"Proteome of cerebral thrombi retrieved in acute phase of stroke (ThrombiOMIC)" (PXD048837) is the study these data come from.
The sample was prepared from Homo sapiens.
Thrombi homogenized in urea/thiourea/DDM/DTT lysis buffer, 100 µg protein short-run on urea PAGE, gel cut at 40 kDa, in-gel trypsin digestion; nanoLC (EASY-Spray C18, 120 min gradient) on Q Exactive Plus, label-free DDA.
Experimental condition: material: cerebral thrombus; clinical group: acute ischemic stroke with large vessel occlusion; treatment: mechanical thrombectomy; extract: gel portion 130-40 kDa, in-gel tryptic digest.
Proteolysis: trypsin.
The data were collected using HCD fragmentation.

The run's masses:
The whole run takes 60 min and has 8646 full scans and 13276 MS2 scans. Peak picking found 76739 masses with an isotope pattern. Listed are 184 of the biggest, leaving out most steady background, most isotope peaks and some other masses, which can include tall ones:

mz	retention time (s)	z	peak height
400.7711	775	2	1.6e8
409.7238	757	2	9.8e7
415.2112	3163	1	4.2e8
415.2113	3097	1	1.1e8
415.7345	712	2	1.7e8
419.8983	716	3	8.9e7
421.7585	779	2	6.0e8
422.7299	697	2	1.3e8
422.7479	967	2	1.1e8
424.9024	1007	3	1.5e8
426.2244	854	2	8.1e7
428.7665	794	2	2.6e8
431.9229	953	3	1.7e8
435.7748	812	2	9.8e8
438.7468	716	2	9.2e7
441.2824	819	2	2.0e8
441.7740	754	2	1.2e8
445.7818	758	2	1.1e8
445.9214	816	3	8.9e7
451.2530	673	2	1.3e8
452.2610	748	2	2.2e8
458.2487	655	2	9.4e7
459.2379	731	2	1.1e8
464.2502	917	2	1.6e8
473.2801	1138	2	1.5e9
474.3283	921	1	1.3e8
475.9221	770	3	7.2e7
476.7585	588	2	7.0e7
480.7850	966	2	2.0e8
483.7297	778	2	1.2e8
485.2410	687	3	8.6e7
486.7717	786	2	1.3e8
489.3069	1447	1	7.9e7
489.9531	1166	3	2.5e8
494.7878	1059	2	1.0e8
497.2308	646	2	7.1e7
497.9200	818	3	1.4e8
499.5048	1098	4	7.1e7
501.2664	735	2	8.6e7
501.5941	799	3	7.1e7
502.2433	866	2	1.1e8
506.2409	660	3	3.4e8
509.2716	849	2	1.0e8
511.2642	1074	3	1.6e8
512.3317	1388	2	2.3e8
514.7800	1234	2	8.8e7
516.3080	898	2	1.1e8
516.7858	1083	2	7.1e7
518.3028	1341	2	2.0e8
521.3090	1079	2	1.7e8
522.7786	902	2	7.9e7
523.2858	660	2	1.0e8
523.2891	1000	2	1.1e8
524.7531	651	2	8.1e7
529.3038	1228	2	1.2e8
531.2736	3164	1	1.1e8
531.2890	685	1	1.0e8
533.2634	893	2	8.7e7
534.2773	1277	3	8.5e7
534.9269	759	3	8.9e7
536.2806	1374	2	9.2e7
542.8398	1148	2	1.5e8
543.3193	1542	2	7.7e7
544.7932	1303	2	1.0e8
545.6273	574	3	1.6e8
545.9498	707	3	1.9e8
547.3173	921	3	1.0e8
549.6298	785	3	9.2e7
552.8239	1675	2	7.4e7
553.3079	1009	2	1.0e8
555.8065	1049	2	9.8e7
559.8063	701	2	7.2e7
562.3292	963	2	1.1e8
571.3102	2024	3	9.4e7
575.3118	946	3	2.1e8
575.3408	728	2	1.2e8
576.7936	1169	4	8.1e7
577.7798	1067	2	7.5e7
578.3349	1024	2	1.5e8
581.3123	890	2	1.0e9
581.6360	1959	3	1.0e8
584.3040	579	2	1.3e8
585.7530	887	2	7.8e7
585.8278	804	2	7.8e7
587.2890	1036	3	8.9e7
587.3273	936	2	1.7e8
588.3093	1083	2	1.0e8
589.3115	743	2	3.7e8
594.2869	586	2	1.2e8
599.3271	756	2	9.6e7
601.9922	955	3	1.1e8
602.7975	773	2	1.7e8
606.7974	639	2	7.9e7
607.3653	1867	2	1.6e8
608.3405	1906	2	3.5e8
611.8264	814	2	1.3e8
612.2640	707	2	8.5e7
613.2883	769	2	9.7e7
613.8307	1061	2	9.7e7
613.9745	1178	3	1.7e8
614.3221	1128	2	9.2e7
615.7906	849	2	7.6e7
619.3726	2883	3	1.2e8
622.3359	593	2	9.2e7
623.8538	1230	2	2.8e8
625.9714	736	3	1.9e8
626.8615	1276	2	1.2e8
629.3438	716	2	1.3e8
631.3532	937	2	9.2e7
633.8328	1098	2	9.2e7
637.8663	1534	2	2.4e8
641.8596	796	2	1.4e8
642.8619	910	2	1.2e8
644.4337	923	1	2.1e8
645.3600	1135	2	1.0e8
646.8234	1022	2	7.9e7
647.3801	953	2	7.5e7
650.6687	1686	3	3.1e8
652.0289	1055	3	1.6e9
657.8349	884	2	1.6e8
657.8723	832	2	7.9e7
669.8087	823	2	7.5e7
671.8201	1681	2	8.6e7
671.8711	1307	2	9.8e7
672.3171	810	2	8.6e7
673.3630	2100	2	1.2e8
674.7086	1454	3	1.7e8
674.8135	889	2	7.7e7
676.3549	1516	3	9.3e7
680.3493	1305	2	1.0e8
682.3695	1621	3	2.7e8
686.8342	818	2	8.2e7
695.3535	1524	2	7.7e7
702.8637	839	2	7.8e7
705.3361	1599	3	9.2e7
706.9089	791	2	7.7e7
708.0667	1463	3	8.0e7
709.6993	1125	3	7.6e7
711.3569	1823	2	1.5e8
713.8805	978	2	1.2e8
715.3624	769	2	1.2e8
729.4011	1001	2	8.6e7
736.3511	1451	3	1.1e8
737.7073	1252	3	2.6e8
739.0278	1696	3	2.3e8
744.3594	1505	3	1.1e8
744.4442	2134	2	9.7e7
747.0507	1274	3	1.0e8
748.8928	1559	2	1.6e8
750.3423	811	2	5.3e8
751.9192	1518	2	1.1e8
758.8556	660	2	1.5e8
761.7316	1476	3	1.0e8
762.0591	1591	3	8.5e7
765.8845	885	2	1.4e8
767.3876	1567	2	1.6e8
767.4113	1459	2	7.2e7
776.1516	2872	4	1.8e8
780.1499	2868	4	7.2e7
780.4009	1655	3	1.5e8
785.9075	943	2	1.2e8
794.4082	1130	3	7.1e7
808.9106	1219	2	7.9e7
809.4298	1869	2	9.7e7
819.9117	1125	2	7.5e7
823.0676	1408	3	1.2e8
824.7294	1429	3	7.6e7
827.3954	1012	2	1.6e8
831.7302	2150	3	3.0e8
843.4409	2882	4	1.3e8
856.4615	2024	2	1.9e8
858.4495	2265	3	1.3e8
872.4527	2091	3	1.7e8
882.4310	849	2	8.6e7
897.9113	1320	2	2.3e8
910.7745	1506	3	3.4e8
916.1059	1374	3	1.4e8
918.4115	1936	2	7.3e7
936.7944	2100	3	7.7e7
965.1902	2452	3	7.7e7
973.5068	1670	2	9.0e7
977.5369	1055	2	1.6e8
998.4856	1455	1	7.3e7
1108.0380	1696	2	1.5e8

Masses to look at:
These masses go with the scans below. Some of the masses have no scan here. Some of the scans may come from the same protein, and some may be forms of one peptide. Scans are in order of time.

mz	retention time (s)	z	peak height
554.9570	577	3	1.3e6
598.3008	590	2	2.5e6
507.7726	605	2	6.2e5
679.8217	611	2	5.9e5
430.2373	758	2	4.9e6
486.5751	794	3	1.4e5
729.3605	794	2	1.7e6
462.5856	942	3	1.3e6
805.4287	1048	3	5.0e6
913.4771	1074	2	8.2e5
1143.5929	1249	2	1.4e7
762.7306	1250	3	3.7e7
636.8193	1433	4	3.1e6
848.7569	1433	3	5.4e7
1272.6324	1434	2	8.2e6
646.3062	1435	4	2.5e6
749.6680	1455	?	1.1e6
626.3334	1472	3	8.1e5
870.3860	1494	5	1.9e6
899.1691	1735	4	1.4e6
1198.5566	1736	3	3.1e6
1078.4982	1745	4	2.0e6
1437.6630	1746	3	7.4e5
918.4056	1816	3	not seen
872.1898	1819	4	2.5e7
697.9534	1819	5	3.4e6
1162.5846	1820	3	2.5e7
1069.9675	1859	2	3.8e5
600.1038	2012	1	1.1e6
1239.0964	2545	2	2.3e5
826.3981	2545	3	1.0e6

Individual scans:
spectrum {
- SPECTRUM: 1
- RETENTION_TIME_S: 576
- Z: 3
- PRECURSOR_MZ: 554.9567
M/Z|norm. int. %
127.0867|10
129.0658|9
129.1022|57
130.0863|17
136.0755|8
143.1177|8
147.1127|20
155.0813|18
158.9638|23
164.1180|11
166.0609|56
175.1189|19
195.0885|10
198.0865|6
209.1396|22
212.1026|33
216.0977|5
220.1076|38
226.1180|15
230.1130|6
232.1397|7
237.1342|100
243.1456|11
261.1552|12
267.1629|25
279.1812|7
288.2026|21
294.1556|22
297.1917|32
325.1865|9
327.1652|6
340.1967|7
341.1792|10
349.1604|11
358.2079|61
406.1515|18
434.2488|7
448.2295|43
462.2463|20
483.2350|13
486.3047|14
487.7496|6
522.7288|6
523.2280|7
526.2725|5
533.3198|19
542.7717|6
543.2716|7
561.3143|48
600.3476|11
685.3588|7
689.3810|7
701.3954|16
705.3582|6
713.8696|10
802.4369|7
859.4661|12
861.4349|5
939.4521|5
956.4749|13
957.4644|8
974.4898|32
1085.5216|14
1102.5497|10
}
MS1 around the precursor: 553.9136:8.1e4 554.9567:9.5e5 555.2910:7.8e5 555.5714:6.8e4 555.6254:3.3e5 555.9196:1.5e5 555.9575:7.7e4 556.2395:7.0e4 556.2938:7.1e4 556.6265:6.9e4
Candidate: VHGPGIQS(fo)GTTNKPNK (high, 90%)
Ion assignments: 237.1342 b2, 358.2079 y3, 129.1022 y1-H2O, 561.3143 b6, 448.2295 b5, 212.1026 int. PN, 974.4898 y9, 209.1396 a2, 294.1556 b3, 147.1127 y1, 533.3198 a6, 155.0813 int. GP, 130.0863 y1-NH3, 701.3954 y6, 1085.5216 y10-NH3, 486.3047 y4, 956.4749 y9-H2O, 261.1552 y2, 859.4661 y8, 243.1456 y2-H2O, 600.3476 y5, 349.1604 int. HGPG, 1102.5497 y10, 341.1792 y3-NH3, 713.8696 y14 2+, 127.0867 int. GP-CO, 195.0885 int. HG, 325.1865 int. GPGI, 957.4644 y9-NH3, 689.3810 b7, 340.1967 y3-H2O, 802.4369 y7, 543.2716 y10-NH3 2+, 685.3588 y13 2+, 542.7717 y10-H2O 2+, 198.0865 int. TN-H2O, 705.3582 y14-NH3 2+, 487.7496 y9 2+, 216.0977 int. TN

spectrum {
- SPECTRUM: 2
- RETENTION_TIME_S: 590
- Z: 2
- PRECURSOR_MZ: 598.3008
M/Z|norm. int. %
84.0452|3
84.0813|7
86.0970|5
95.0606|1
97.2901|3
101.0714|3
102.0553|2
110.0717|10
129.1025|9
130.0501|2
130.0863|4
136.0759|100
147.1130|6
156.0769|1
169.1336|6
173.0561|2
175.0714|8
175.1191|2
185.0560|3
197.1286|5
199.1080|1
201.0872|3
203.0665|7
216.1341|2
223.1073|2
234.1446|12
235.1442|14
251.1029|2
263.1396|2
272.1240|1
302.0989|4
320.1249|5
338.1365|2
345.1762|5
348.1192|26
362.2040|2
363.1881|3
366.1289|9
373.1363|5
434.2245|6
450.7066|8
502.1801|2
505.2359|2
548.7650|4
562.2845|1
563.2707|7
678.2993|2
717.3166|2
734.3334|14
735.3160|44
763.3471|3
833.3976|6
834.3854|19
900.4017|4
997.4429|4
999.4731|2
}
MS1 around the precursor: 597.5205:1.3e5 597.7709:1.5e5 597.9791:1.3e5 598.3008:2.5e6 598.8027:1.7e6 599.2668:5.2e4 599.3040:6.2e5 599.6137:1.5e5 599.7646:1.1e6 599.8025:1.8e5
Candidate: VPVHDVT(fo)DASK (very low, 30%); alternatively another sequence or form (moderate, 70%)
Ion assignments: 234.1446 y2, 110.0717 immonium H, 129.1025 y1-H2O, 450.7066 y8 2+, 84.0813 immonium K-NH3, 169.1336 a2, 147.1130 y1, 197.1286 b2, 900.4017 y8, 130.0863 y1-NH3, 548.7650 y10 2+, 763.3471 y7, 216.1341 y2-H2O, 999.4731 y9

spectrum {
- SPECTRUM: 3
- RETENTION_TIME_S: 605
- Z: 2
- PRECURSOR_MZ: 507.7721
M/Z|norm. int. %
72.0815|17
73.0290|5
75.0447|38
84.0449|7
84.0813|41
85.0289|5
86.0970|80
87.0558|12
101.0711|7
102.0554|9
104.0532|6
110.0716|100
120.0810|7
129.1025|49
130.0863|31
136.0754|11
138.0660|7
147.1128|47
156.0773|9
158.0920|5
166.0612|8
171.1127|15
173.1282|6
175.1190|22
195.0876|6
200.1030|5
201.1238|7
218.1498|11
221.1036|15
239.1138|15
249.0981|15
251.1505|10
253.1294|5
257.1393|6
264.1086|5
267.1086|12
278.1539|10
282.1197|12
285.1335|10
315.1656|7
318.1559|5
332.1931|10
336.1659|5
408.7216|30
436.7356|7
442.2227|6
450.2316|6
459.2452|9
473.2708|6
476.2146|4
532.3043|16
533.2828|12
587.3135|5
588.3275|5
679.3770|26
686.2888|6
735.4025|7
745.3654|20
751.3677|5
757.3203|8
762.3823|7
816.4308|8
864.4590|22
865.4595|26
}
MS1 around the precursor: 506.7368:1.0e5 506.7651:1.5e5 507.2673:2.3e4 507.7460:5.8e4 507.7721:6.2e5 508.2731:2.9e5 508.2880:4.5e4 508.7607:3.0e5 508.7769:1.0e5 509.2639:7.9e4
Candidate: PTHFTVNAK (very high, 99%)
Ion assignments: 110.0716 immonium H, 129.1025 y1-H2O, 147.1128 y1, 84.0813 immonium K-NH3, 130.0863 y1-NH3, 408.7216 y7 2+, 679.3770 y6, 72.0815 immonium V, 532.3043 y5, 171.1127 a2, 87.0558 immonium N, 218.1498 y2, 332.1931 y3, 459.2452 y8 2+, 816.4308 y7, 315.1656 y3-NH3, 120.0810 immonium F, 201.1238 y2-NH3, 336.1659 b3, 318.1559 b3-H2O

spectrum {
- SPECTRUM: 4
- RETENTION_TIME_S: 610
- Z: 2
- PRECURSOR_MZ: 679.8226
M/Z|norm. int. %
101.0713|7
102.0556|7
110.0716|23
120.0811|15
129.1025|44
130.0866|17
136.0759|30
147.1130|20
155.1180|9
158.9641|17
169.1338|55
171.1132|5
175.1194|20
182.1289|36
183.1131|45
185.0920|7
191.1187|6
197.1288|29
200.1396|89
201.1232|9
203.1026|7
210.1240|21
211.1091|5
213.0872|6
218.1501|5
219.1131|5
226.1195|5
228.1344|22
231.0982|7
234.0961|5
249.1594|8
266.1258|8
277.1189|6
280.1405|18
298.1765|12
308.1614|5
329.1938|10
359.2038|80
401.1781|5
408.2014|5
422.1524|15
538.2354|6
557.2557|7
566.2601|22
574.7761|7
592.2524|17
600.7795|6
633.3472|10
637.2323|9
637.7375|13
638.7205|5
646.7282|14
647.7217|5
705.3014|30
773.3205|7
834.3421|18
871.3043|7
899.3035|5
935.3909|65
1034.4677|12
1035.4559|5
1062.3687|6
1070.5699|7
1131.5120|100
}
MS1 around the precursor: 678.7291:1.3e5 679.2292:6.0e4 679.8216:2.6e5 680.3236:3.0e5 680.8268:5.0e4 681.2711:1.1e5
Candidate: QVPVTEGC(pam)DPSR (very high, 99%)
Ion assignments: 1131.5120 y10, 200.1396 a2, 359.2038 y3, 935.3909 y8, 169.1338 int. VP-CO, 183.1131 int. VT-H2O, 705.3014 y6, 197.1288 int. VP, 566.2601 y10 2+, 228.1344 b2, 210.1240 b2-H2O, 175.1194 y1, 834.3421 y7, 298.1765 int. PVT, 1034.4677 y9, 201.1232 int. VT, 231.0982 int. TE, 203.1026 int. TE-CO, 101.0713 a1, 557.2557 y10-H2O 2+, 185.0920 int. PS, 102.0556 immonium E, 213.0872 int. DP, 308.1614 b3-NH3, 211.1091 b2-NH3

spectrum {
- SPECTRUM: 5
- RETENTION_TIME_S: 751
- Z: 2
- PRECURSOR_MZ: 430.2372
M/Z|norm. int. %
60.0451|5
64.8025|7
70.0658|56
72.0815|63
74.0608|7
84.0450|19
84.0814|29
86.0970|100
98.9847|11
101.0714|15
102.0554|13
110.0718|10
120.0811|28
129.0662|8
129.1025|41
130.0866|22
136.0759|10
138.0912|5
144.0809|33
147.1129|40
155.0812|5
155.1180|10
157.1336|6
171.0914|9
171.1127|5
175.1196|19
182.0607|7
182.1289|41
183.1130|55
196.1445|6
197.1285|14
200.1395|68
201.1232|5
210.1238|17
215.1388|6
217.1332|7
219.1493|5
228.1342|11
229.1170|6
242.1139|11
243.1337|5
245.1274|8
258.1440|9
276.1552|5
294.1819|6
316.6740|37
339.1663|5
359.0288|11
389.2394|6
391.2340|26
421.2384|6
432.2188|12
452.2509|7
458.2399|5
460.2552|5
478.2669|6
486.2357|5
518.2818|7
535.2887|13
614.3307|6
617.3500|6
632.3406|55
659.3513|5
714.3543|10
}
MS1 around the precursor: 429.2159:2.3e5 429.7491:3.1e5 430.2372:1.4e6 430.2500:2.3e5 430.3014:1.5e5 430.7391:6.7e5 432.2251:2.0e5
Candidate: QVPGSPFK (very high, 99%)
Ion assignments: 200.1395 a2, 72.0815 immonium V, 70.0658 immonium P, 632.3406 y6, 129.1025 y1-H2O, 147.1129 y1, 316.6740 y6 2+, 84.0814 immonium K-NH3, 120.0811 immonium F, 391.2340 y3, 130.0866 y1-NH3, 84.0450 immonium Q-NH3, 210.1238 b2-H2O, 101.0714 a1, 197.1285 int. VP, 535.2887 y5, 228.1342 b2, 242.1139 int. PGS, 245.1274 int. PF, 217.1332 int. PF-CO, 478.2669 y4, 614.3307 y6-H2O, 294.1819 y2, 60.0451 immonium S, 486.2357 int. PGSPF, 155.0812 int. PG, 339.1663 int. PGSP, 460.2552 y4-H2O

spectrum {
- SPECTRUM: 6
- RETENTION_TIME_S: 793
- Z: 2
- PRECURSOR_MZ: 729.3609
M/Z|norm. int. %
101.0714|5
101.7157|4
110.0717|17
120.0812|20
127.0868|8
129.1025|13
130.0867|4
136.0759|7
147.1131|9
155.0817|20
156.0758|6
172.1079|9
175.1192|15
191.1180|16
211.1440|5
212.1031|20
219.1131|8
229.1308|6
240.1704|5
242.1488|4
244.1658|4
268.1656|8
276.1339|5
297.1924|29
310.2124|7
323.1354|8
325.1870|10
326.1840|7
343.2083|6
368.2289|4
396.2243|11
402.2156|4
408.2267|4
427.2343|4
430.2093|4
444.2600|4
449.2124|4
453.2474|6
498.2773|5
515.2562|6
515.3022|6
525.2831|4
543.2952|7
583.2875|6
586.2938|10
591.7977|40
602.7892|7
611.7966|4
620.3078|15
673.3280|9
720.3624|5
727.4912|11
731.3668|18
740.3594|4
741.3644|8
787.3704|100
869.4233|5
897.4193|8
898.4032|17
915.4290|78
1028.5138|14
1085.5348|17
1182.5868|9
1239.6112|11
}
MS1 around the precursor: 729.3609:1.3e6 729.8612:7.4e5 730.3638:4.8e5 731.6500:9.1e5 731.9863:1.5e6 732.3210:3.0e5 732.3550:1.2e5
Candidate: AFGPGLQGGSAGS(fo)PAR (high, 85%); alternatively another sequence or form (very low, 15%)
Ion assignments: 787.3704 y9, 915.4290 y10, 591.7977 y13 2+, 155.0817 int. GP, 212.1031 int. GPG, 120.0812 immonium F, 1085.5348 y12, 898.4032 y10-NH3, 191.1180 a2, 620.3078 y14 2+, 175.1192 y1, 1028.5138 y11, 1239.6112 y14, 396.2243 int. PGLQ, 325.1870 int. GPGL, 586.2938 y6, 1182.5868 y13, 673.3280 y7, 268.1656 int. PGL, 127.0868 int. GP-CO, 219.1131 b2, 897.4193 y10-H2O, 326.1840 y3-NH3, 543.2952 b6, 229.1308 y2-NH3, 515.2562 y5, 583.2875 y13-NH3 2+, 515.3022 a6, 453.2474 int. PGLQG, 343.2083 y3, 276.1339 b3, 101.0714 immonium Q, 720.3624 parent-H2O 2+, 430.2093 b5, 402.2156 a5, 611.7966 y14-NH3 2+, 449.2124 y10-H2O 2+, 525.2831 b6-H2O, 242.1488 int. LQ

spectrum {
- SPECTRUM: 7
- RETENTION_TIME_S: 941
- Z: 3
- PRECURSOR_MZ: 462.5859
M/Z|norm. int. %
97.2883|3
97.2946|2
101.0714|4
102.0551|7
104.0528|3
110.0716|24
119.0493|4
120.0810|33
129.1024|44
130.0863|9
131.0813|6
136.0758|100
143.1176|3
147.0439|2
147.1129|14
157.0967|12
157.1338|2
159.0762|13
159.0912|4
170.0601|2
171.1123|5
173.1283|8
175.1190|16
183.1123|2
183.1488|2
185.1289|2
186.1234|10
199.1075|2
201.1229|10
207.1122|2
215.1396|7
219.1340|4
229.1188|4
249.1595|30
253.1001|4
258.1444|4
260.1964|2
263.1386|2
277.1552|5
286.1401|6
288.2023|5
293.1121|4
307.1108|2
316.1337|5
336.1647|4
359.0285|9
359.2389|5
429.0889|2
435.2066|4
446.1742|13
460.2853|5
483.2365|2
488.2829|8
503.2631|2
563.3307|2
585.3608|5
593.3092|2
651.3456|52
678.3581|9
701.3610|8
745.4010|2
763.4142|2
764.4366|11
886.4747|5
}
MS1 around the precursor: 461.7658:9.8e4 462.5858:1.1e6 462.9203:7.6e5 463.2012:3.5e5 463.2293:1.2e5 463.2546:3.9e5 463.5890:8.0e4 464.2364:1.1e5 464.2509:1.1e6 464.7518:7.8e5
Candidate: TGVELGKPTHFTV (moderate, 80%); alternatively another sequence or form (very low, 20%)
Ion assignments: 120.0810 immonium F, 110.0716 immonium H, 159.0762 b2, 764.4366 b8-H2O, 201.1229 y2-H2O, 701.3610 y6, 102.0551 immonium E, 131.0813 a2, 286.1401 int. GVE, 886.4747 y8, 336.1647 int. PTH, 219.1340 y2, 258.1444 b3, 503.2631 y4, 483.2365 int. PTHF

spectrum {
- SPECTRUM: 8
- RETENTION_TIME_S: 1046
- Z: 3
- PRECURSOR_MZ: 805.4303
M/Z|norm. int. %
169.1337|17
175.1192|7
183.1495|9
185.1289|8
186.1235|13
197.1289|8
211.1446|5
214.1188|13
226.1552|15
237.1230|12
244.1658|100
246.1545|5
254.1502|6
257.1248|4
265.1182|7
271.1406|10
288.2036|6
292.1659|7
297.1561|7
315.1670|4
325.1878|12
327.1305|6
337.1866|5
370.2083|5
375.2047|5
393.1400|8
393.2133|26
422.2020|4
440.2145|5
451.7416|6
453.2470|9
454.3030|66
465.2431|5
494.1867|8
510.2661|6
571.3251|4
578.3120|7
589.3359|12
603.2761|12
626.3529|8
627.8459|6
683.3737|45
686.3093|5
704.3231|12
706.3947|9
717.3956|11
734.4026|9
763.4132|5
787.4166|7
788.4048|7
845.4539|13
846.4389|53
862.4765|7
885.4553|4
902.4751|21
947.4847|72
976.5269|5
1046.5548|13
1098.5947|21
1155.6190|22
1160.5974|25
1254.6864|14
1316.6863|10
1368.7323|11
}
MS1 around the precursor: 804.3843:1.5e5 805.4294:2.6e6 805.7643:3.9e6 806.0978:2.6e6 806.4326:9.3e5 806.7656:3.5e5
Candidate: KYTPVQQGPVGVNVTYGGDPIPK (very high, 99%)
Ion assignments: 244.1658 y2, 947.4847 y9, 454.3030 y4, 846.4389 y8, 683.3737 y7, 393.2133 b3, 1160.5974 y11, 1155.6190 b11, 1098.5947 b10, 902.4751 b8, 169.1337 int. PV-CO, 226.1552 y2-H2O, 1254.6864 b12, 845.4539 b7, 1046.5548 y10, 214.1188 int. VN, 186.1235 int. VN-CO, 325.1878 int. PVQ, 589.3359 b5, 237.1230 b4-NH3 2+, 1368.7323 b13, 717.3956 b6, 271.1406 int. GVN, 1316.6863 y13, 734.4026 b14 2+, 183.1495 int. PI-CO, 453.2470 int. PVQQ, 393.1400 int. YGGD, 626.3529 y6, 197.1289 int. PV, 578.3120 b11 2+, 292.1659 b2, 297.1561 int. NVT-H2O, 265.1182 int. YT, 327.1305 int. GGDP, 510.2661 int. PVQQG, 627.8459 b12 2+, 451.7416 b8 2+, 254.1502 int. GPV, 465.2431 y9-H2O 2+, 211.1446 int. PI, 370.2083 int. VGVN, 375.2047 b3-H2O, 315.1670 int. NVT, 885.4553 b8-NH3, 257.1248 int. QQ, 571.3251 b5-H2O

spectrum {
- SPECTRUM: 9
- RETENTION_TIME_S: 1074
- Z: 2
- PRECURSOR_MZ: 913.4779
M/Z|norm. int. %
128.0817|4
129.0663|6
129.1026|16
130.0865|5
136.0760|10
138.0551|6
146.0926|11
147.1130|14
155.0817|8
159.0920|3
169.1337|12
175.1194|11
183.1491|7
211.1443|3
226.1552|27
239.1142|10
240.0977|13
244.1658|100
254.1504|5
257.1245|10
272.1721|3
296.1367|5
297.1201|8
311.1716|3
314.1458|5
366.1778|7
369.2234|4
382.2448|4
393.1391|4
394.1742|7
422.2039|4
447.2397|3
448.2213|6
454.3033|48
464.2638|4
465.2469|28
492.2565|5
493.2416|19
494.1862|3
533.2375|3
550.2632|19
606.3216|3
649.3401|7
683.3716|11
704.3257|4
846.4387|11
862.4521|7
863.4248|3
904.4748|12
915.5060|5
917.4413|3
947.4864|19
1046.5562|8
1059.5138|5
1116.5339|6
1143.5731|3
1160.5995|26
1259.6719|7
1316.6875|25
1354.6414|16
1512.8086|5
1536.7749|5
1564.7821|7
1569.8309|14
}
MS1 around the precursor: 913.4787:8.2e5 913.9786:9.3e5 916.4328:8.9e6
Compared with scan 8, the neutral mass is about 588.33 Da lighter. Recurring here: scan 8's y2, y4, y7, y8, y9, y10, y11 and y13. Moved by the same mass: that scan's b7 to 257.1245 (b2 here), b8 to 314.1458 (b3 here).
Candidate: QQGPVGVNVTYGGDPIPK (very high, 99%)
Ion assignments: 244.1658 y2, 454.3033 y4, 465.2469 y9-H2O 2+, 226.1552 y2-H2O, 1160.5995 y11, 1316.6875 y13, 493.2416 b5-NH3, 947.4864 y9, 550.2632 b6-NH3, 129.1026 y1-H2O, 1354.6414 b14-H2O, 147.1130 y1, 1569.8309 y16, 240.0977 b2-NH3, 904.4748 parent-H2O 2+, 683.3716 y7, 846.4387 y8, 257.1245 b2, 136.0760 immonium Y, 239.1142 b2-H2O, 1046.5562 y10, 155.0817 int. GP, 297.1201 b3-NH3, 1564.7821 b16-H2O, 1259.6719 y12, 183.1491 int. PI-CO, 394.1742 b4-NH3, 862.4521 b9-NH3, 1512.8086 y15, 492.2565 b5-H2O, 254.1504 int. GPV, 130.0865 y1-NH3, 296.1367 b3-H2O, 314.1458 b3, 393.1391 int. YGGD, 311.1716 int. GPVG, 211.1443 int. PI, 1143.5731 b11

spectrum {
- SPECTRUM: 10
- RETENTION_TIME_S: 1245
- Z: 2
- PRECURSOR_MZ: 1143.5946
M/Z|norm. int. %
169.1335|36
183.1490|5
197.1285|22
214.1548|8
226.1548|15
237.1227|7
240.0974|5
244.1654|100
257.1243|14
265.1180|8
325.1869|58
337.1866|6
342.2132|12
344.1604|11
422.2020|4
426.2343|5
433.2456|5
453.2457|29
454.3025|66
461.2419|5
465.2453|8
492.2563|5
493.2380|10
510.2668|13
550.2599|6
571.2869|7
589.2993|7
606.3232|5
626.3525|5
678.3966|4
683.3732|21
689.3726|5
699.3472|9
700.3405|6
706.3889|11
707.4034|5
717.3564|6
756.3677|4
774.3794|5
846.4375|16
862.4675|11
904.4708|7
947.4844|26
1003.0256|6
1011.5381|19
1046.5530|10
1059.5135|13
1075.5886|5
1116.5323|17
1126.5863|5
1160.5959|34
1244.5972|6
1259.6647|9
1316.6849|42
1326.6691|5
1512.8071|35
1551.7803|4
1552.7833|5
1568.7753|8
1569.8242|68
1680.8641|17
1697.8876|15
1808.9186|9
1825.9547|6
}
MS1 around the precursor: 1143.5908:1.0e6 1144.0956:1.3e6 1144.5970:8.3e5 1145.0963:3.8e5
Relative to scan 8, the neutral mass is about 128.09 Da lighter. Shared peaks include scan 8's y4, y6, y7, y8, y9, y10, y11 and y13. Shifted by that mass: that scan's b3 to 265.1180 (b2 here), b5 to 461.2419 (b4 here), b6 to 589.2993 (b5 here), b7 to 717.3564 (b6 here), b8 to 774.3794 (b7 here).
Candidate: YTPVQQGPVGVNVTYGGDPIPK (very high, 99%)
Ion assignments: 244.1654 y2, 1569.8242 y16, 454.3025 y4, 325.1869 int. PVQ, 1316.6849 y13, 169.1335 int. PV-CO, 1512.8071 y15, 1160.5959 y11, 453.2457 int. PVQQ, 947.4844 y9, 197.1285 int. PV, 683.3732 y7, 1011.5381 y20 2+, 1680.8641 y17-NH3, 846.4375 y8, 226.1548 y2-H2O, 1697.8876 y17, 257.1243 int. QQ, 510.2668 int. PVQQG, 344.1604 b3-H2O, 1046.5530 y10, 1259.6647 y12, 699.3472 b6-H2O, 1808.9186 y18-NH3, 265.1180 b2, 589.2993 b5, 237.1227 a2, 904.4708 y18-H2O 2+, 571.2869 b5-H2O, 1003.0256 y20-NH3 2+, 717.3564 b6, 1825.9547 y18, 774.3794 b7, 461.2419 b4, 433.2456 a4, 626.3525 y6, 426.2343 int. TPVQ, 1126.5863 b11, 756.3677 b7-H2O

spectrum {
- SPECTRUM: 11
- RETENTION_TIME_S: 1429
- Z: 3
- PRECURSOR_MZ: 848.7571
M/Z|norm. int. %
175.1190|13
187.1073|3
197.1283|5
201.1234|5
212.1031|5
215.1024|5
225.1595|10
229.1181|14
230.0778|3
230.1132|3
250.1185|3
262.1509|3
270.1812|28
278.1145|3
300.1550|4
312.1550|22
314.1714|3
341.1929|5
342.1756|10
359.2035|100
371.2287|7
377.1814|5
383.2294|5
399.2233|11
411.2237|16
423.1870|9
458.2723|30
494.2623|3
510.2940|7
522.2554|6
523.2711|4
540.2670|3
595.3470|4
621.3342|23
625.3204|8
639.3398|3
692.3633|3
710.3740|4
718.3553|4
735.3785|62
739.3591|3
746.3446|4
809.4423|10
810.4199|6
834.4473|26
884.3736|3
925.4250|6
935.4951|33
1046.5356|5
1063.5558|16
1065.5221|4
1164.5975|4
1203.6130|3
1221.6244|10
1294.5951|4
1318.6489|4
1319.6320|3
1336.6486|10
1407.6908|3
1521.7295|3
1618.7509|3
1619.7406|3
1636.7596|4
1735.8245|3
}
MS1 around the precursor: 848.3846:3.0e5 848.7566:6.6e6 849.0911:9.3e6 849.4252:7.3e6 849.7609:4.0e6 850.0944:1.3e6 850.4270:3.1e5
Candidate: GLVEPVDVVDNADGTQTVNYVPSR (very high, 99%)
Ion assignments: 359.2035 y3, 735.3785 y6, 935.4951 y8, 458.2723 y4, 270.1812 b3, 834.4473 y7, 621.3342 y5, 312.1550 int. PVD, 411.2237 int. PVDV, 1063.5558 y9, 229.1181 int. VE, 175.1190 y1, 399.2233 b4, 1336.6486 y12, 342.1756 y3-NH3, 809.4423 b8, 1221.6244 y11, 625.3204 int. PVDVVD, 510.2940 int. PVDVV, 371.2287 a4, 201.1234 int. TV, 197.1283 int. PV, 212.1031 int. TQ-H2O, 1046.5356 y9-NH3, 341.1929 y3-H2O, 215.1024 int. VD, 377.1814 int. VNY, 1636.7596 y15, 710.3740 b7, 718.3553 y6-NH3, 523.2711 y9-H2O 2+, 595.3470 b6, 1164.5975 y10, 1318.6489 y12-H2O, 692.3633 b7-H2O, 1619.7406 y15-NH3, 230.1132 int. TQ, 1203.6130 y11-H2O, 1407.6908 y13, 230.0778 int. DN, 278.1145 int. NY, 250.1185 int. NY-CO, 262.1509 y2, 1319.6320 y12-NH3, 187.1073 int. VD-CO, 1521.7295 y14, 314.1714 int. VDV, 1618.7509 y15-H2O, 1735.8245 y16

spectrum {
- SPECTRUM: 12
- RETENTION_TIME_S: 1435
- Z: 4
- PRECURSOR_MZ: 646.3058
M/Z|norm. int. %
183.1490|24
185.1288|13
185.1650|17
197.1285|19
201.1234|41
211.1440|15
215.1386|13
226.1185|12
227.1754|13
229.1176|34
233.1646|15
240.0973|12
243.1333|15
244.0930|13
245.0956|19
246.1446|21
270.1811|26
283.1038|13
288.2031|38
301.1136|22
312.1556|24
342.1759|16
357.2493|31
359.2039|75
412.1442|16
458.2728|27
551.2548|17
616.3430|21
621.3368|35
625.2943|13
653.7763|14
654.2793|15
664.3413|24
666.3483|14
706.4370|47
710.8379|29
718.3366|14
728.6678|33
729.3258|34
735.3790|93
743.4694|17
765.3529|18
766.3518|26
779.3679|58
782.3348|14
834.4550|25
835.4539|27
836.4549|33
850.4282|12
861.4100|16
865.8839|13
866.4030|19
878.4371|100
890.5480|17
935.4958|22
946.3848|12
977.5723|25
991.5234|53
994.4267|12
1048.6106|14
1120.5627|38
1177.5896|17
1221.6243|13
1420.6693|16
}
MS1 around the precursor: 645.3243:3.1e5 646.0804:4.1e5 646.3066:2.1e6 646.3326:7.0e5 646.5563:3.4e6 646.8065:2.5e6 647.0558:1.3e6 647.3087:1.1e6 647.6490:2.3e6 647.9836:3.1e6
Candidate: GLVEPVDVVDNADGTQTVNYVPSR plus a calcium ion in place of two protons (+37.947 Da), site not determined (low, 40%); alternatively another sequence or form (low, 60%)
Ion assignments: 735.3790 y6, 359.2039 y3, 621.3368 y5, 458.2728 y4, 835.4539 y7 13C, 270.1811 b3, 834.4550 y7, 312.1556 int. PVD, 935.4958 y8, 301.1136 int. NAD, 861.4100 parent 3+, 342.1759 y3-NH3, 244.0930 int. ADG, 1221.6243 y11

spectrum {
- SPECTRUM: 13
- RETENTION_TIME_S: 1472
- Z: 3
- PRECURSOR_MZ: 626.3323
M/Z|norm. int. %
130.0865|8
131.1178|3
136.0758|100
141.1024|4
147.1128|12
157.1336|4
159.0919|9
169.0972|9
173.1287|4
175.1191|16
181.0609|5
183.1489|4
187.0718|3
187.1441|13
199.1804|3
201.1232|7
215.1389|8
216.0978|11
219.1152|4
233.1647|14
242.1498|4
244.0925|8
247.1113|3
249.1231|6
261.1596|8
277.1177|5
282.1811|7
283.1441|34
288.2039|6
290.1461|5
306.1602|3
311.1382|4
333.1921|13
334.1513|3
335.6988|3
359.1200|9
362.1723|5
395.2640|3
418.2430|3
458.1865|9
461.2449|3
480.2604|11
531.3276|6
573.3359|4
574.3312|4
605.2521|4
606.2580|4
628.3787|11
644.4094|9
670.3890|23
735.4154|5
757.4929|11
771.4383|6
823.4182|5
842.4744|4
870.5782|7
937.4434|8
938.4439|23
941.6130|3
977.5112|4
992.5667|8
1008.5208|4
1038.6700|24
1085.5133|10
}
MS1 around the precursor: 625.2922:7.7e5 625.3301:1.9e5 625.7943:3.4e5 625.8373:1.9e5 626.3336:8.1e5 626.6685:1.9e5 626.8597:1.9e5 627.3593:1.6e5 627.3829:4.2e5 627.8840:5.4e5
Candidate: TIM(ox)VLFADQATPTSPIR (very high, 99%)
Ion assignments: 670.3890 y6, 175.1191 y1, 187.1441 a2, 215.1389 b2, 288.2039 y2, 771.4383 y7, 823.4182 y15-NH3 2+, 362.1723 b3, 573.3359 y5, 574.3312 b5, 842.4744 y8, 461.2449 b4, 335.6988 y6 2+

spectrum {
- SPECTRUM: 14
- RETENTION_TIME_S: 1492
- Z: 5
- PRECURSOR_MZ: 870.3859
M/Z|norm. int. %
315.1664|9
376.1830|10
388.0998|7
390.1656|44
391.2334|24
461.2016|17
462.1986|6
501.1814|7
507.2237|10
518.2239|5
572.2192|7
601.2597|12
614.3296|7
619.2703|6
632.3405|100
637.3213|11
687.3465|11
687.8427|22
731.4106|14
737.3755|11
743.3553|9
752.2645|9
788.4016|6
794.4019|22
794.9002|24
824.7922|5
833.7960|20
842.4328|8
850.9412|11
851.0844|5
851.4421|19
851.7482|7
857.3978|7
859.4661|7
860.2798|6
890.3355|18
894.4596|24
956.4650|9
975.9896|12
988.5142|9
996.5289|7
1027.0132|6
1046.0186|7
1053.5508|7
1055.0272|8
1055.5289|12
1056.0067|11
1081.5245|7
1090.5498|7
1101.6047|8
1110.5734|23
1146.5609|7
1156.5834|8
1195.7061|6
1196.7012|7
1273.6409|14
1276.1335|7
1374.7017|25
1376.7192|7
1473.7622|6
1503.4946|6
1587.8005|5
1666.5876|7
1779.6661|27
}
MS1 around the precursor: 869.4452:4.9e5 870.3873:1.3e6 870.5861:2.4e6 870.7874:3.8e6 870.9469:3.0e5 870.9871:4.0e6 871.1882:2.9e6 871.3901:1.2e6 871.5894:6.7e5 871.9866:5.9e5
Candidate: MSCM(ox)DNKDGSCSVEYIPYEAGTYSLNVTYGGHQVPGSPFK (low, 60%); alternatively M(ox)SCMDNKDGSCSVEYIPYEAGTYSLNVTYGGHQVPGSPFK (very low, 30%)
Ion assignments (best match): 632.3405 y6, 390.1656 int. PYE, 1779.6661 b16, 1374.7017 y13, 894.4596 y17 2+, 391.2334 y3, 794.9002 y15 2+ 13C, 1110.5734 y11, 687.8427 y13 2+, 794.4019 y15 2+, 833.7960 b15 2+, 851.4421 y16 2+ 13C, 890.3355 b16 2+, 461.2016 int. PYEA, 1273.6409 y12, 731.4106 y7, 1055.5289 y20 2+ 13C, 975.9896 y18 2+, 737.3755 y14 2+, 637.3213 y12 2+, 850.9412 y16 2+, 315.1664 int. SLN, 752.2645 b14 2+, 1055.0272 y20 2+, 842.4328 y8-NH3, 859.4661 y8, 996.5289 y9, 1146.5609 y22-NH3 2+, 1090.5498 y21 2+, 614.3296 y6-H2O, 1666.5876 b15, 1046.0186 y20-H2O 2+, 1053.5508 y10, 1081.5245 y21-H2O 2+, 1276.1335 y24-H2O 2+, 619.2703 int. PYEAGT, 1473.7622 y14, 518.2239 int. PYEAG, 1587.8005 y15, 824.7922 b15-H2O 2+

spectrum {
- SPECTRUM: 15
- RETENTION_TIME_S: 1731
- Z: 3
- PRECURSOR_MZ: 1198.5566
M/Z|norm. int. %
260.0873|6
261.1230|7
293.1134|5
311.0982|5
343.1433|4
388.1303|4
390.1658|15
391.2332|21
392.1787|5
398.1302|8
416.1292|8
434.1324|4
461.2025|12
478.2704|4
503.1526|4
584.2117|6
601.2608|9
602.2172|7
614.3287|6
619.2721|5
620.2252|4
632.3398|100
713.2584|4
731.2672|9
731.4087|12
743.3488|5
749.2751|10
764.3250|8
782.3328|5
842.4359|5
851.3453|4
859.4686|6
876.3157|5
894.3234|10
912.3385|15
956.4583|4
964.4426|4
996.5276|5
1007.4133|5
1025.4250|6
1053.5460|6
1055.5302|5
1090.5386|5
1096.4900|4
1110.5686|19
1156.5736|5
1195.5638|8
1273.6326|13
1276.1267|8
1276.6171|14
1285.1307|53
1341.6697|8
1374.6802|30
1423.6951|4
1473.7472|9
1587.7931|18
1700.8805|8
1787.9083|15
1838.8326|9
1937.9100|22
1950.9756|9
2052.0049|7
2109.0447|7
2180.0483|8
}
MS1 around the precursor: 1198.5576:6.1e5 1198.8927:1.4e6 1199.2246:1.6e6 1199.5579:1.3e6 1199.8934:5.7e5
Relative to scan 5, this peptide measures about 2734.19 Da heavier. Recurring here: scan 5's y3, y4 and y6.
Candidate: DGSC(pam)SVEYIPYEAGTYSLNVTYGGHQVPGSPFK (very high, 99%)
Ion assignments: 632.3398 y6, 1285.1307 y24 2+, 1374.6802 y13, 391.2332 y3, 1110.5686 y11, 1587.7931 y15, 390.1658 int. PYE, 912.3385 b8, 1787.9083 y17, 1276.6171 y24-NH3 2+, 1273.6326 y12, 731.4087 y7, 461.2025 int. PYEA, 894.3234 b8-H2O, 749.2751 b7, 1473.7472 y14, 731.2672 b7-H2O, 1950.9756 y18, 1341.6697 y25 2+, 1276.1267 y24-H2O 2+, 1700.8805 y16, 416.1292 b4-H2O, 261.1230 int. PY, 2109.0447 y20, 602.2172 b6-H2O, 2052.0049 y19, 614.3287 y6-H2O, 1025.4250 b9, 1053.5460 y10, 859.4686 y8, 260.0873 b3, 1090.5386 y21 2+, 996.5276 y9, 842.4359 y8-NH3, 619.2721 int. PYEAGT, 392.1787 int. VEY, 293.1134 int. EY, 1007.4133 b9-H2O, 478.2704 y4, 503.1526 b5-H2O, 434.1324 b4

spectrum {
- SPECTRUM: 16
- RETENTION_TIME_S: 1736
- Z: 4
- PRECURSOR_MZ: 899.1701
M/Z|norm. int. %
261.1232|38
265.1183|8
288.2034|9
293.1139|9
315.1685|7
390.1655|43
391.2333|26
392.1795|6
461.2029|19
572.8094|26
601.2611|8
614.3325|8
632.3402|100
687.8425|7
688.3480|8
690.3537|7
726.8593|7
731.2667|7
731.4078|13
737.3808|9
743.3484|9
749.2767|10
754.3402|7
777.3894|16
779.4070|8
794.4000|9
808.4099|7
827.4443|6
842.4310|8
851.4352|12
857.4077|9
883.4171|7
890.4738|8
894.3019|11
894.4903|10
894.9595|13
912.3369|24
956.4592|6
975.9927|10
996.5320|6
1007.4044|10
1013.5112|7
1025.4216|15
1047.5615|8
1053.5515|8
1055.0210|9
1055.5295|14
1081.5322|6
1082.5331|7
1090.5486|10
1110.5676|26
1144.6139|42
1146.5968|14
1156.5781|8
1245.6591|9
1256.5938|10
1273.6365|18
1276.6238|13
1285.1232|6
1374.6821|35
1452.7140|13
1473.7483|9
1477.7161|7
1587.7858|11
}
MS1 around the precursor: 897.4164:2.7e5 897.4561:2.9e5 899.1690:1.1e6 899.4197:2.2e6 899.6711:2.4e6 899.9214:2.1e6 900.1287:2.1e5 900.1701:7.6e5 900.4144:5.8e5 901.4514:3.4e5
Same neutral mass as scan 15, at another charge and at about the same time. The peaks in common include that scan's y10, y11, y12, y13, y14, y15, y21 2+ and y24 2+.
Candidate: DGSC(pam)SVEYIPYEAGTYSLNVTYGGHQVPGSPFK (very high, 99%)
Ion assignments: 632.3402 y6, 390.1655 int. PYE, 261.1232 int. PY, 1374.6821 y13, 391.2333 y3, 1110.5676 y11, 912.3369 b8, 461.2029 int. PYEA, 1273.6365 y12, 1025.4216 b9, 1055.5295 y20 2+ 13C, 731.4078 y7, 1276.6238 y24-NH3 2+, 1587.7858 y15, 749.2767 b7, 1007.4044 b9-H2O, 1256.5938 y12-NH3, 1090.5486 y21 2+, 975.9927 y18 2+, 1055.0210 y20 2+, 737.3808 y14 2+, 1473.7483 y14, 293.1139 int. EY, 794.4000 y15 2+, 614.3325 y6-H2O, 1053.5515 y10, 265.1183 int. TY, 688.3480 y13 2+ 13C, 842.4310 y8-NH3, 687.8425 y13 2+, 315.1685 int. SLN, 731.2667 b7-H2O, 996.5320 y9, 1081.5322 y21-H2O 2+, 392.1795 int. VEY, 1285.1232 y24 2+

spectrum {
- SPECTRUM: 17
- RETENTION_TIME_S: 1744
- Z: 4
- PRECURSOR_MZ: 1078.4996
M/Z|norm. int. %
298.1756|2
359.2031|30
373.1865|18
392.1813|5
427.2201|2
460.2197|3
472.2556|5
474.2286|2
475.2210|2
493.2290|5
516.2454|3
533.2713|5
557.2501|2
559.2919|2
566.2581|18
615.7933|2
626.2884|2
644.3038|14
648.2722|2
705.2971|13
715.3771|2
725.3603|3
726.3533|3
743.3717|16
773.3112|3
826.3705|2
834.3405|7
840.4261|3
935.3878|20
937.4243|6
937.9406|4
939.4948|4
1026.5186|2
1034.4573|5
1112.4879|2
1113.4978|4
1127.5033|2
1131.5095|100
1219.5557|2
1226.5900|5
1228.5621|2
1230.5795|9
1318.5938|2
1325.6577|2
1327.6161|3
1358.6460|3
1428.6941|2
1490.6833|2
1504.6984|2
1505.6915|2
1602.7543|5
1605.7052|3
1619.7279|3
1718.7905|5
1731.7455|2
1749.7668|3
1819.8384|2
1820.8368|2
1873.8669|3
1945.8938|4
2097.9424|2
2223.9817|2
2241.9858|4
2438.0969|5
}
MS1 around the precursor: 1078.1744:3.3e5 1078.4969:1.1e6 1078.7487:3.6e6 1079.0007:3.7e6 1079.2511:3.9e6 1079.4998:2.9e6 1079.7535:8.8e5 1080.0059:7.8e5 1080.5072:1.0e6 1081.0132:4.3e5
Relative to scan 4, the neutral mass is about 2952.34 Da heavier. Shared peaks include that scan's y3, y6, y7, y8, y9, y10 and y10 2+.
Candidate: VEYTPYEEGLHSVDVTYDGSPVPSSPFQVPVTEGC(pam)DPSR (very high, 99%)
Ion assignments: 1131.5095 y10, 359.2031 y3, 935.3878 y8, 373.1865 int. PFQ, 566.2581 y10 2+, 644.3038 int. PSSPFQ, 705.2971 y6, 1230.5795 y11, 834.3405 y7, 1034.4573 y9, 493.2290 b4, 2438.0969 b22, 472.2556 int. PFQV, 1602.7543 y14, 1718.7905 b15, 392.1813 b3, 1113.4978 y10-H2O, 2241.9858 b20, 1873.8669 y17, 1358.6460 y12, 460.2197 int. SPFQ, 1619.7279 b14, 516.2454 int. PSSPF, 2097.9424 b18, 1112.4879 b20-H2O 2+, 557.2501 y10-H2O 2+, 615.7933 y11 2+, 298.1756 int. PVT, 475.2210 b4-H2O, 1820.8368 b16 13C, 1505.6915 y13, 1219.5557 b22 2+, 1504.6984 b13, 2223.9817 b20-H2O, 648.2722 y5, 1318.5938 b11, 474.2286 y4, 427.2201 int. PVTE, 1819.8384 b16

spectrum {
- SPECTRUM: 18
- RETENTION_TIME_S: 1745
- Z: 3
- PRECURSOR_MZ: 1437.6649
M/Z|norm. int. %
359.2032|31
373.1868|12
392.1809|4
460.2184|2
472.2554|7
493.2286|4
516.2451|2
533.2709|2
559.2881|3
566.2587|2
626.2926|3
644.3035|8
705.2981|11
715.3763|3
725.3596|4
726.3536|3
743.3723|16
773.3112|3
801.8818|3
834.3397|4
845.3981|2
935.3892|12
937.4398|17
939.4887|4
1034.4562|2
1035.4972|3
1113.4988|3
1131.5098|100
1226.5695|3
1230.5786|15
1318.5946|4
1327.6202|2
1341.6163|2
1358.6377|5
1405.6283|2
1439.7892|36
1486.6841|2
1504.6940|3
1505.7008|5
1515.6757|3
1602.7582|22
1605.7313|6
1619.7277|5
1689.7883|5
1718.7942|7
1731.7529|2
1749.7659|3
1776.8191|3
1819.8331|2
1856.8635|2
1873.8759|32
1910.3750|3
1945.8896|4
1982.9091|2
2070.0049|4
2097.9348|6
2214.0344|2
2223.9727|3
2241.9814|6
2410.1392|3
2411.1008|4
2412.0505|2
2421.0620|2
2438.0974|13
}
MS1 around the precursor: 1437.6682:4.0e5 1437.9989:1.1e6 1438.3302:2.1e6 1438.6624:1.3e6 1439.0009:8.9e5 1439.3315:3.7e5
The same neutral mass as scan 17, in a different charge state and at about the same time. Shared peaks include scan 17's y9, y10, y10 2+, y11, y12, y13, y14 and y17.
Candidate: VEYTPYEEGLHSVDVTYDGSPVPSSPFQVPVTEGC(pam)DPSR (very high, 99%)
Ion assignments: 1131.5098 y10, 1873.8759 y17, 359.2032 y3, 1602.7582 y14, 937.4398 y17 2+, 1230.5786 y11, 2438.0974 b22, 373.1868 int. PFQ, 935.3892 y8, 705.2981 y6, 644.3035 int. PSSPFQ, 472.2554 int. PFQV, 1718.7942 b15, 2097.9348 b18, 2241.9814 b20, 1619.7277 b14, 1689.7883 y15, 1505.7008 y13, 1358.6377 y12, 493.2286 b4, 834.3397 y7, 2070.0049 y19, 392.1809 b3, 1318.5946 b11, 801.8818 y14 2+, 1035.4972 y19 2+, 1776.8191 y16, 1504.6940 b13, 1113.4988 y10-H2O, 2223.9727 b20-H2O, 1910.3750 b35-H2O 2+, 1982.9091 b17, 566.2587 y10 2+, 460.2184 int. SPFQ, 2214.0344 y21, 1034.4562 y9, 1486.6841 b13-H2O, 516.2451 int. PSSPF, 1405.6283 b12, 1341.6163 y12-NH3, 1856.8635 y17-NH3, 1819.8331 b16, 845.3981 y15 2+

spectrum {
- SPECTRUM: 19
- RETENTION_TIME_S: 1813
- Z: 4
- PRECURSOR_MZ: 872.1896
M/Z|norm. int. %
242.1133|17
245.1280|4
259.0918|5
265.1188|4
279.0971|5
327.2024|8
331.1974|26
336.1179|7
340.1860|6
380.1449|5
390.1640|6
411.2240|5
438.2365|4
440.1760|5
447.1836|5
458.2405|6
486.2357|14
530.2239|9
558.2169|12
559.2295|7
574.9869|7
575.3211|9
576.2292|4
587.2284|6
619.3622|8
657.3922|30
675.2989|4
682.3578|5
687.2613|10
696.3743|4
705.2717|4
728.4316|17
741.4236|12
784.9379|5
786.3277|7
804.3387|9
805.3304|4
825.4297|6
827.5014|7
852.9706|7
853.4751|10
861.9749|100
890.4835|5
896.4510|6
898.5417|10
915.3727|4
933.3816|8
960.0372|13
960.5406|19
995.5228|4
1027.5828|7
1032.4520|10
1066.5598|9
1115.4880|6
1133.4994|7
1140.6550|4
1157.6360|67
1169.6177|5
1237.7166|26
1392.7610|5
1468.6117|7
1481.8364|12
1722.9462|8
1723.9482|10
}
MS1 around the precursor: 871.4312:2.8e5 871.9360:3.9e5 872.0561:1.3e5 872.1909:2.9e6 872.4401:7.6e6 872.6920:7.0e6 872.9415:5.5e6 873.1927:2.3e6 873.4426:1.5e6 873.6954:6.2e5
Candidate: EEGPYEVEVTYDGVPVPGSPFPLEAVAPTKPSK (very high, 99%)
Ion assignments: 861.9749 y17 2+, 657.3922 y6, 1237.7166 y12, 331.1974 y3, 960.5406 y19 2+ 13C, 242.1133 int. PGS, 728.4316 y7, 486.2357 int. PGSPF, 960.0372 y19 2+, 558.2169 b5-H2O, 741.4236 y14 2+, 1481.8364 y14, 898.5417 y9, 687.2613 b6-H2O, 1032.4520 b9, 1723.9482 y17 13C, 853.4751 y17-H2O 2+ 13C, 804.3387 b7, 575.3211 y17 3+ 13C, 933.3816 b8, 619.3622 y12 2+, 1722.9462 y17, 327.2024 int. PTK, 827.5014 y8, 336.1179 int. YDG, 574.9869 y17 3+, 1027.5828 y10, 852.9706 y17-H2O 2+, 1468.6117 b13, 786.3277 b7-H2O, 1133.4994 b10, 1115.4880 b10-H2O, 390.1640 int. PYE, 340.1860 int. PLE, 380.1449 int. TYD, 784.9379 y15 2+, 279.0971 int. YD, 259.0918 b2, 411.2240 int. PLEA, 245.1280 int. PF, 576.2292 b5, 705.2717 b6, 915.3727 b8-H2O, 265.1188 int. TY, 1140.6550 y11, 438.2365 int. PVPGS

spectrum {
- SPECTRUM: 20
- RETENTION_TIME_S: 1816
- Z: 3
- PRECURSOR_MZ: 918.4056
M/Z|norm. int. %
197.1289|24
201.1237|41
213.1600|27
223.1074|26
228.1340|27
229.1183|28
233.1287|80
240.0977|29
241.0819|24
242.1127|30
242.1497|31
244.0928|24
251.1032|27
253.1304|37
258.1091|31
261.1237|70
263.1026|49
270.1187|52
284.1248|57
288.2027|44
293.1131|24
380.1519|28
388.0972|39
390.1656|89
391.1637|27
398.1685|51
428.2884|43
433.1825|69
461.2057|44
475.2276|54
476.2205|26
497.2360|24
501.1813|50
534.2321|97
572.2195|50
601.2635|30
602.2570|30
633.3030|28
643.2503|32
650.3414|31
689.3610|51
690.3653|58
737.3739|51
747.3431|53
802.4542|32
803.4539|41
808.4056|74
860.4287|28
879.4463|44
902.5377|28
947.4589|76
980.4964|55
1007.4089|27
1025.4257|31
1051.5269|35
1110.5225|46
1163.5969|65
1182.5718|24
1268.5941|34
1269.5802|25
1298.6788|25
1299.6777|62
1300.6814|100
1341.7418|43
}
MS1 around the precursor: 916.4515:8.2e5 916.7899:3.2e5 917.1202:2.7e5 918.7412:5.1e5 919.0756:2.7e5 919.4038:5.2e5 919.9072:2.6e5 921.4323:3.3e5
Against scan 15, the neutral mass is about 840.45 Da lighter. Shared peaks include scan 15's b9. Moved by the same mass: scan 15's y11 to 270.1187 (y3 here), y12 to 433.1825 (y4 here), y13 to 534.2321 (y5 here), y14 to 633.3030 (y6 here), y15 to 747.3431 (y7 here).
Candidate: DGSC(pam)SVEYIPYEAGTYSLNVTYGGH (high, 90%)
Ion assignments: 534.2321 y5, 947.4589 y9, 433.1825 y4, 747.3431 y7, 270.1187 y3, 1110.5225 y10, 1268.5941 y12, 1025.4257 b9, 860.4287 y8, 633.3030 y6, 1007.4089 b9-H2O

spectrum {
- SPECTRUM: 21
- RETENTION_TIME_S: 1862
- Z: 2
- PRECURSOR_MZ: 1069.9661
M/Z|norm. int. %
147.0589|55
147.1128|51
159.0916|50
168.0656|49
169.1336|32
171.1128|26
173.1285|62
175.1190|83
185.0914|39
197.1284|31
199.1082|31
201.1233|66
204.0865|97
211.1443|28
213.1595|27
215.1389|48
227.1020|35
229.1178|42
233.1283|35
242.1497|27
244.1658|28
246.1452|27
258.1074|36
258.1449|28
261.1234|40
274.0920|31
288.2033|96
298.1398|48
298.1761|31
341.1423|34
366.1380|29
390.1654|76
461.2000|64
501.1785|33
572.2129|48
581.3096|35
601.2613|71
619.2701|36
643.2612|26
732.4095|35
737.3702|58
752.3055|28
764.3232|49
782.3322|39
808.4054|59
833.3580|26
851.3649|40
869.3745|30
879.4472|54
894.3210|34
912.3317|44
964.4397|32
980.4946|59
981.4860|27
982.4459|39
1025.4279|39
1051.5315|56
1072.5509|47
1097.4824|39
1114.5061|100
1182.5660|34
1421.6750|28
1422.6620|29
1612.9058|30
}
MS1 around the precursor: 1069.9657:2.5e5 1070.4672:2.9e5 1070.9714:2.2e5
Compared with scan 15, this peptide measures about 1454.73 Da lighter. Recurring here: scan 15's b8 and b9. Moved by the same mass: scan 15's y16 to 246.1452 (y2 here).
Candidate: DGSC(pam)SVEYIPYEAGTYSLN (low, 60%); alternatively another sequence or form (low, 40%)
Ion assignments: 1114.5061 y10, 912.3317 b8, 229.1178 y2-NH3, 1025.4279 b9, 1097.4824 y10-NH3, 894.3210 b8-H2O, 246.1452 y2

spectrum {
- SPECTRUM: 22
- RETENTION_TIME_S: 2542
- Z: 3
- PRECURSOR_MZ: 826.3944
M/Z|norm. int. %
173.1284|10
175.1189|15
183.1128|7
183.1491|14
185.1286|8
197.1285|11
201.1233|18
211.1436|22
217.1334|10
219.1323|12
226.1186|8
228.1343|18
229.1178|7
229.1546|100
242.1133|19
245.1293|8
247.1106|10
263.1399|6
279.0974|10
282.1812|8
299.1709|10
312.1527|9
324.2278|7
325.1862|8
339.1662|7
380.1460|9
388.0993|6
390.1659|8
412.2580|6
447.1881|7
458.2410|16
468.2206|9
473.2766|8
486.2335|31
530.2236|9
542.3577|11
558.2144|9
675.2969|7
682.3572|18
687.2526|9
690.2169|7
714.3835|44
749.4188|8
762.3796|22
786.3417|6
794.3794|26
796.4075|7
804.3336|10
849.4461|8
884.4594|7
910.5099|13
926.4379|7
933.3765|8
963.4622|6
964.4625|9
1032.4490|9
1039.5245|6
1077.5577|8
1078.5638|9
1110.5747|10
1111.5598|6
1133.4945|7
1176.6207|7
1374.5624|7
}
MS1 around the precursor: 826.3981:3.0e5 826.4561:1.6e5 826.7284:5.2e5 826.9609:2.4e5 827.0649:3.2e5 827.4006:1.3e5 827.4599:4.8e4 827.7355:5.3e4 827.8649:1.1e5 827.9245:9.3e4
Compared with scan 19, the neutral mass is about 1008.57 Da lighter. The peaks in common include that scan's b7, b8, b9 and b10. Shifted by that mass: scan 19's y12 to 229.1546 (y2 here), y14 to 473.2766 (y4 here), y17 to 714.3835 (y7 here).
Candidate: EEGPYEVEVTYDGVPVPGSPFPL (high, 90%)
Ion assignments: 229.1546 y2, 714.3835 y7, 486.2335 int. PGSPF, 211.1436 y2-H2O, 242.1133 int. PGS, 910.5099 y9, 804.3336 b7, 558.2144 b5-H2O, 1032.4490 b9, 687.2526 b6-H2O, 380.1460 int. TYD, 933.3765 b8, 473.2766 y4, 390.1659 int. PYE, 339.1662 int. PGSP, 447.1881 int. EGPY, 1133.4945 b10, 786.3417 b7-H2O

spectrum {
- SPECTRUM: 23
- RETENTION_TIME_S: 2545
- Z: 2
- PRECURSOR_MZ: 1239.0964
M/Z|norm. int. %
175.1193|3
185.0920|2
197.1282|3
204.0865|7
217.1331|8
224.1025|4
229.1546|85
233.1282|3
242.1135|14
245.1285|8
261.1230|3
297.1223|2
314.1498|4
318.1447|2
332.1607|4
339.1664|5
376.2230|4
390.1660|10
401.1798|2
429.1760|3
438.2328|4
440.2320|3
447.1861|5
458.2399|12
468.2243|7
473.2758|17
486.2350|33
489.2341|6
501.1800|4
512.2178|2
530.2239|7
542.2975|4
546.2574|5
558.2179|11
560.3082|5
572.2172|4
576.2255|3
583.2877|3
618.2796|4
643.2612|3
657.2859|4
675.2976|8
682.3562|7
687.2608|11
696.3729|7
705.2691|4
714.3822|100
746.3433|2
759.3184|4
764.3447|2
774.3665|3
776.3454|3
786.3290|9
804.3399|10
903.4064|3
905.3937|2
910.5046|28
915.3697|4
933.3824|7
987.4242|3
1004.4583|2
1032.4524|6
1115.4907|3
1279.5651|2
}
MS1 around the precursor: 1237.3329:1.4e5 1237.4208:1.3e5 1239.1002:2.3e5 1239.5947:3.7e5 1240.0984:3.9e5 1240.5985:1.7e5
Same neutral mass as scan 22, at another charge and at about the same time. Recurring here: scan 22's b7, b8, b9, y2, y4, y7 and y9.
Candidate: EEGPYEVEVTYDGVPVPGSPFPL (very high, 99%)
Ion assignments: 714.3822 y7, 229.1546 y2, 486.2350 int. PGSPF, 910.5046 y9, 473.2758 y4, 242.1135 int. PGS, 687.2608 b6-H2O, 558.2179 b5-H2O, 804.3399 b7, 390.1660 int. PYE, 786.3290 b7-H2O, 245.1285 int. PF, 217.1331 int. PF-CO, 696.3729 y7-H2O, 933.3824 b8, 1032.4524 b9, 489.2341 int. PYEV, 447.1861 int. EGPY, 339.1664 int. PGSP, 560.3082 y5, 618.2796 int. PYEVE, 542.2975 y5-H2O, 376.2230 y3, 705.2691 b6, 915.3697 b8-H2O, 224.1025 int. PGS-H2O, 332.1607 int. SPF, 314.1498 int. SPF-H2O, 438.2328 int. PVPGS, 233.1282 int. PY-CO, 1115.4907 b10-H2O, 197.1282 int. VP, 576.2255 b5, 583.2877 int. PGSPFP, 776.3454 a7, 261.1230 int. PY, 905.3937 a8, 1004.4583 a9, 318.1447 int. GPY, 185.0920 int. SP

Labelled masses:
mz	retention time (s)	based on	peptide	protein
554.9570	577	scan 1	VHGPGIQS(fo)GTTNKPNK	FLNA
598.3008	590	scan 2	VPVHDVT(fo)DASK (only a guess)	FLNA, if the peptide is right
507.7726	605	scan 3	PTHFTVNAK	FLNA
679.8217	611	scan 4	QVPVTEGC(pam)DPSR	FLNA
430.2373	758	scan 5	QVPGSPFK	FLNA
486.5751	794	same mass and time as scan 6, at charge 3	AFGPGLQGGSAGS(fo)PAR	FLNA
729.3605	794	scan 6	AFGPGLQGGSAGS(fo)PAR	FLNA
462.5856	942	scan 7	TGVELGKPTHFTV (uncertain)	FLNA, if the peptide is right
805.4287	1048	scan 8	KYTPVQQGPVGVNVTYGGDPIPK	FLNA
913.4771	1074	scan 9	QQGPVGVNVTYGGDPIPK	FLNA
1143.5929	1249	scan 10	YTPVQQGPVGVNVTYGGDPIPK	FLNA
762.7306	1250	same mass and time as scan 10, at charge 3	YTPVQQGPVGVNVTYGGDPIPK	FLNA
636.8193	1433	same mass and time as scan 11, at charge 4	GLVEPVDVVDNADGTQTVNYVPSR	FLNA
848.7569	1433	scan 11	GLVEPVDVVDNADGTQTVNYVPSR	FLNA
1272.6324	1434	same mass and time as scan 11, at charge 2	GLVEPVDVVDNADGTQTVNYVPSR	FLNA
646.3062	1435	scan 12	GLVEPVDVVDNADGTQTVNYVPSR and a calcium ion in place of two protons (+37.947 Da), position not fixed by the fragments (only a guess)	FLNA, if the peptide is right
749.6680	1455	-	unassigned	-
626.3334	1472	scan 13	TIM(ox)VLFADQATPTSPIR	FLNA
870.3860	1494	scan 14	MSCM(ox)DNKDGSCSVEYIPYEAGTYSLNVTYGGHQVPGSPFK (site uncertain)	FLNA
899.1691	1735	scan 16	DGSC(pam)SVEYIPYEAGTYSLNVTYGGHQVPGSPFK	FLNA
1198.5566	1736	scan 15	DGSC(pam)SVEYIPYEAGTYSLNVTYGGHQVPGSPFK	FLNA
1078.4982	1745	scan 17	VEYTPYEEGLHSVDVTYDGSPVPSSPFQVPVTEGC(pam)DPSR	FLNA
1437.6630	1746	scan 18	VEYTPYEEGLHSVDVTYDGSPVPSSPFQVPVTEGC(pam)DPSR	FLNA
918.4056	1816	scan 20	DGSC(pam)SVEYIPYEAGTYSLNVTYGGH	FLNA
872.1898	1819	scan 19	EEGPYEVEVTYDGVPVPGSPFPLEAVAPTKPSK	FLNA
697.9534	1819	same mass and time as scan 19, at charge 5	EEGPYEVEVTYDGVPVPGSPFPLEAVAPTKPSK	FLNA
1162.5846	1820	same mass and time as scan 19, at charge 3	EEGPYEVEVTYDGVPVPGSPFPLEAVAPTKPSK	FLNA
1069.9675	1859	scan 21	DGSC(pam)SVEYIPYEAGTYSLN (uncertain)	FLNA, if the peptide is right
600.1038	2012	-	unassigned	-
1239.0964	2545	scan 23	EEGPYEVEVTYDGVPVPGSPFPL	FLNA
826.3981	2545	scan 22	EEGPYEVEVTYDGVPVPGSPFPL	FLNA

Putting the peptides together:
- Scans 1, 3, 4, 5, 6, 8, 9, 10, 11, 13, 14, 15, 16, 17, 18, 19, 20, 22 and 23: 16 peptides of Filamin-A (FLNA, P21333). These scans cover residues 847-863, 892-900, 936-958, 1037-1069, 1072-1087, 1319-1357, 1360-1375, 1400-1439 and 1492-1515 of its 2647 residues. Scans 2, 7, 12 and 21 may belong here too.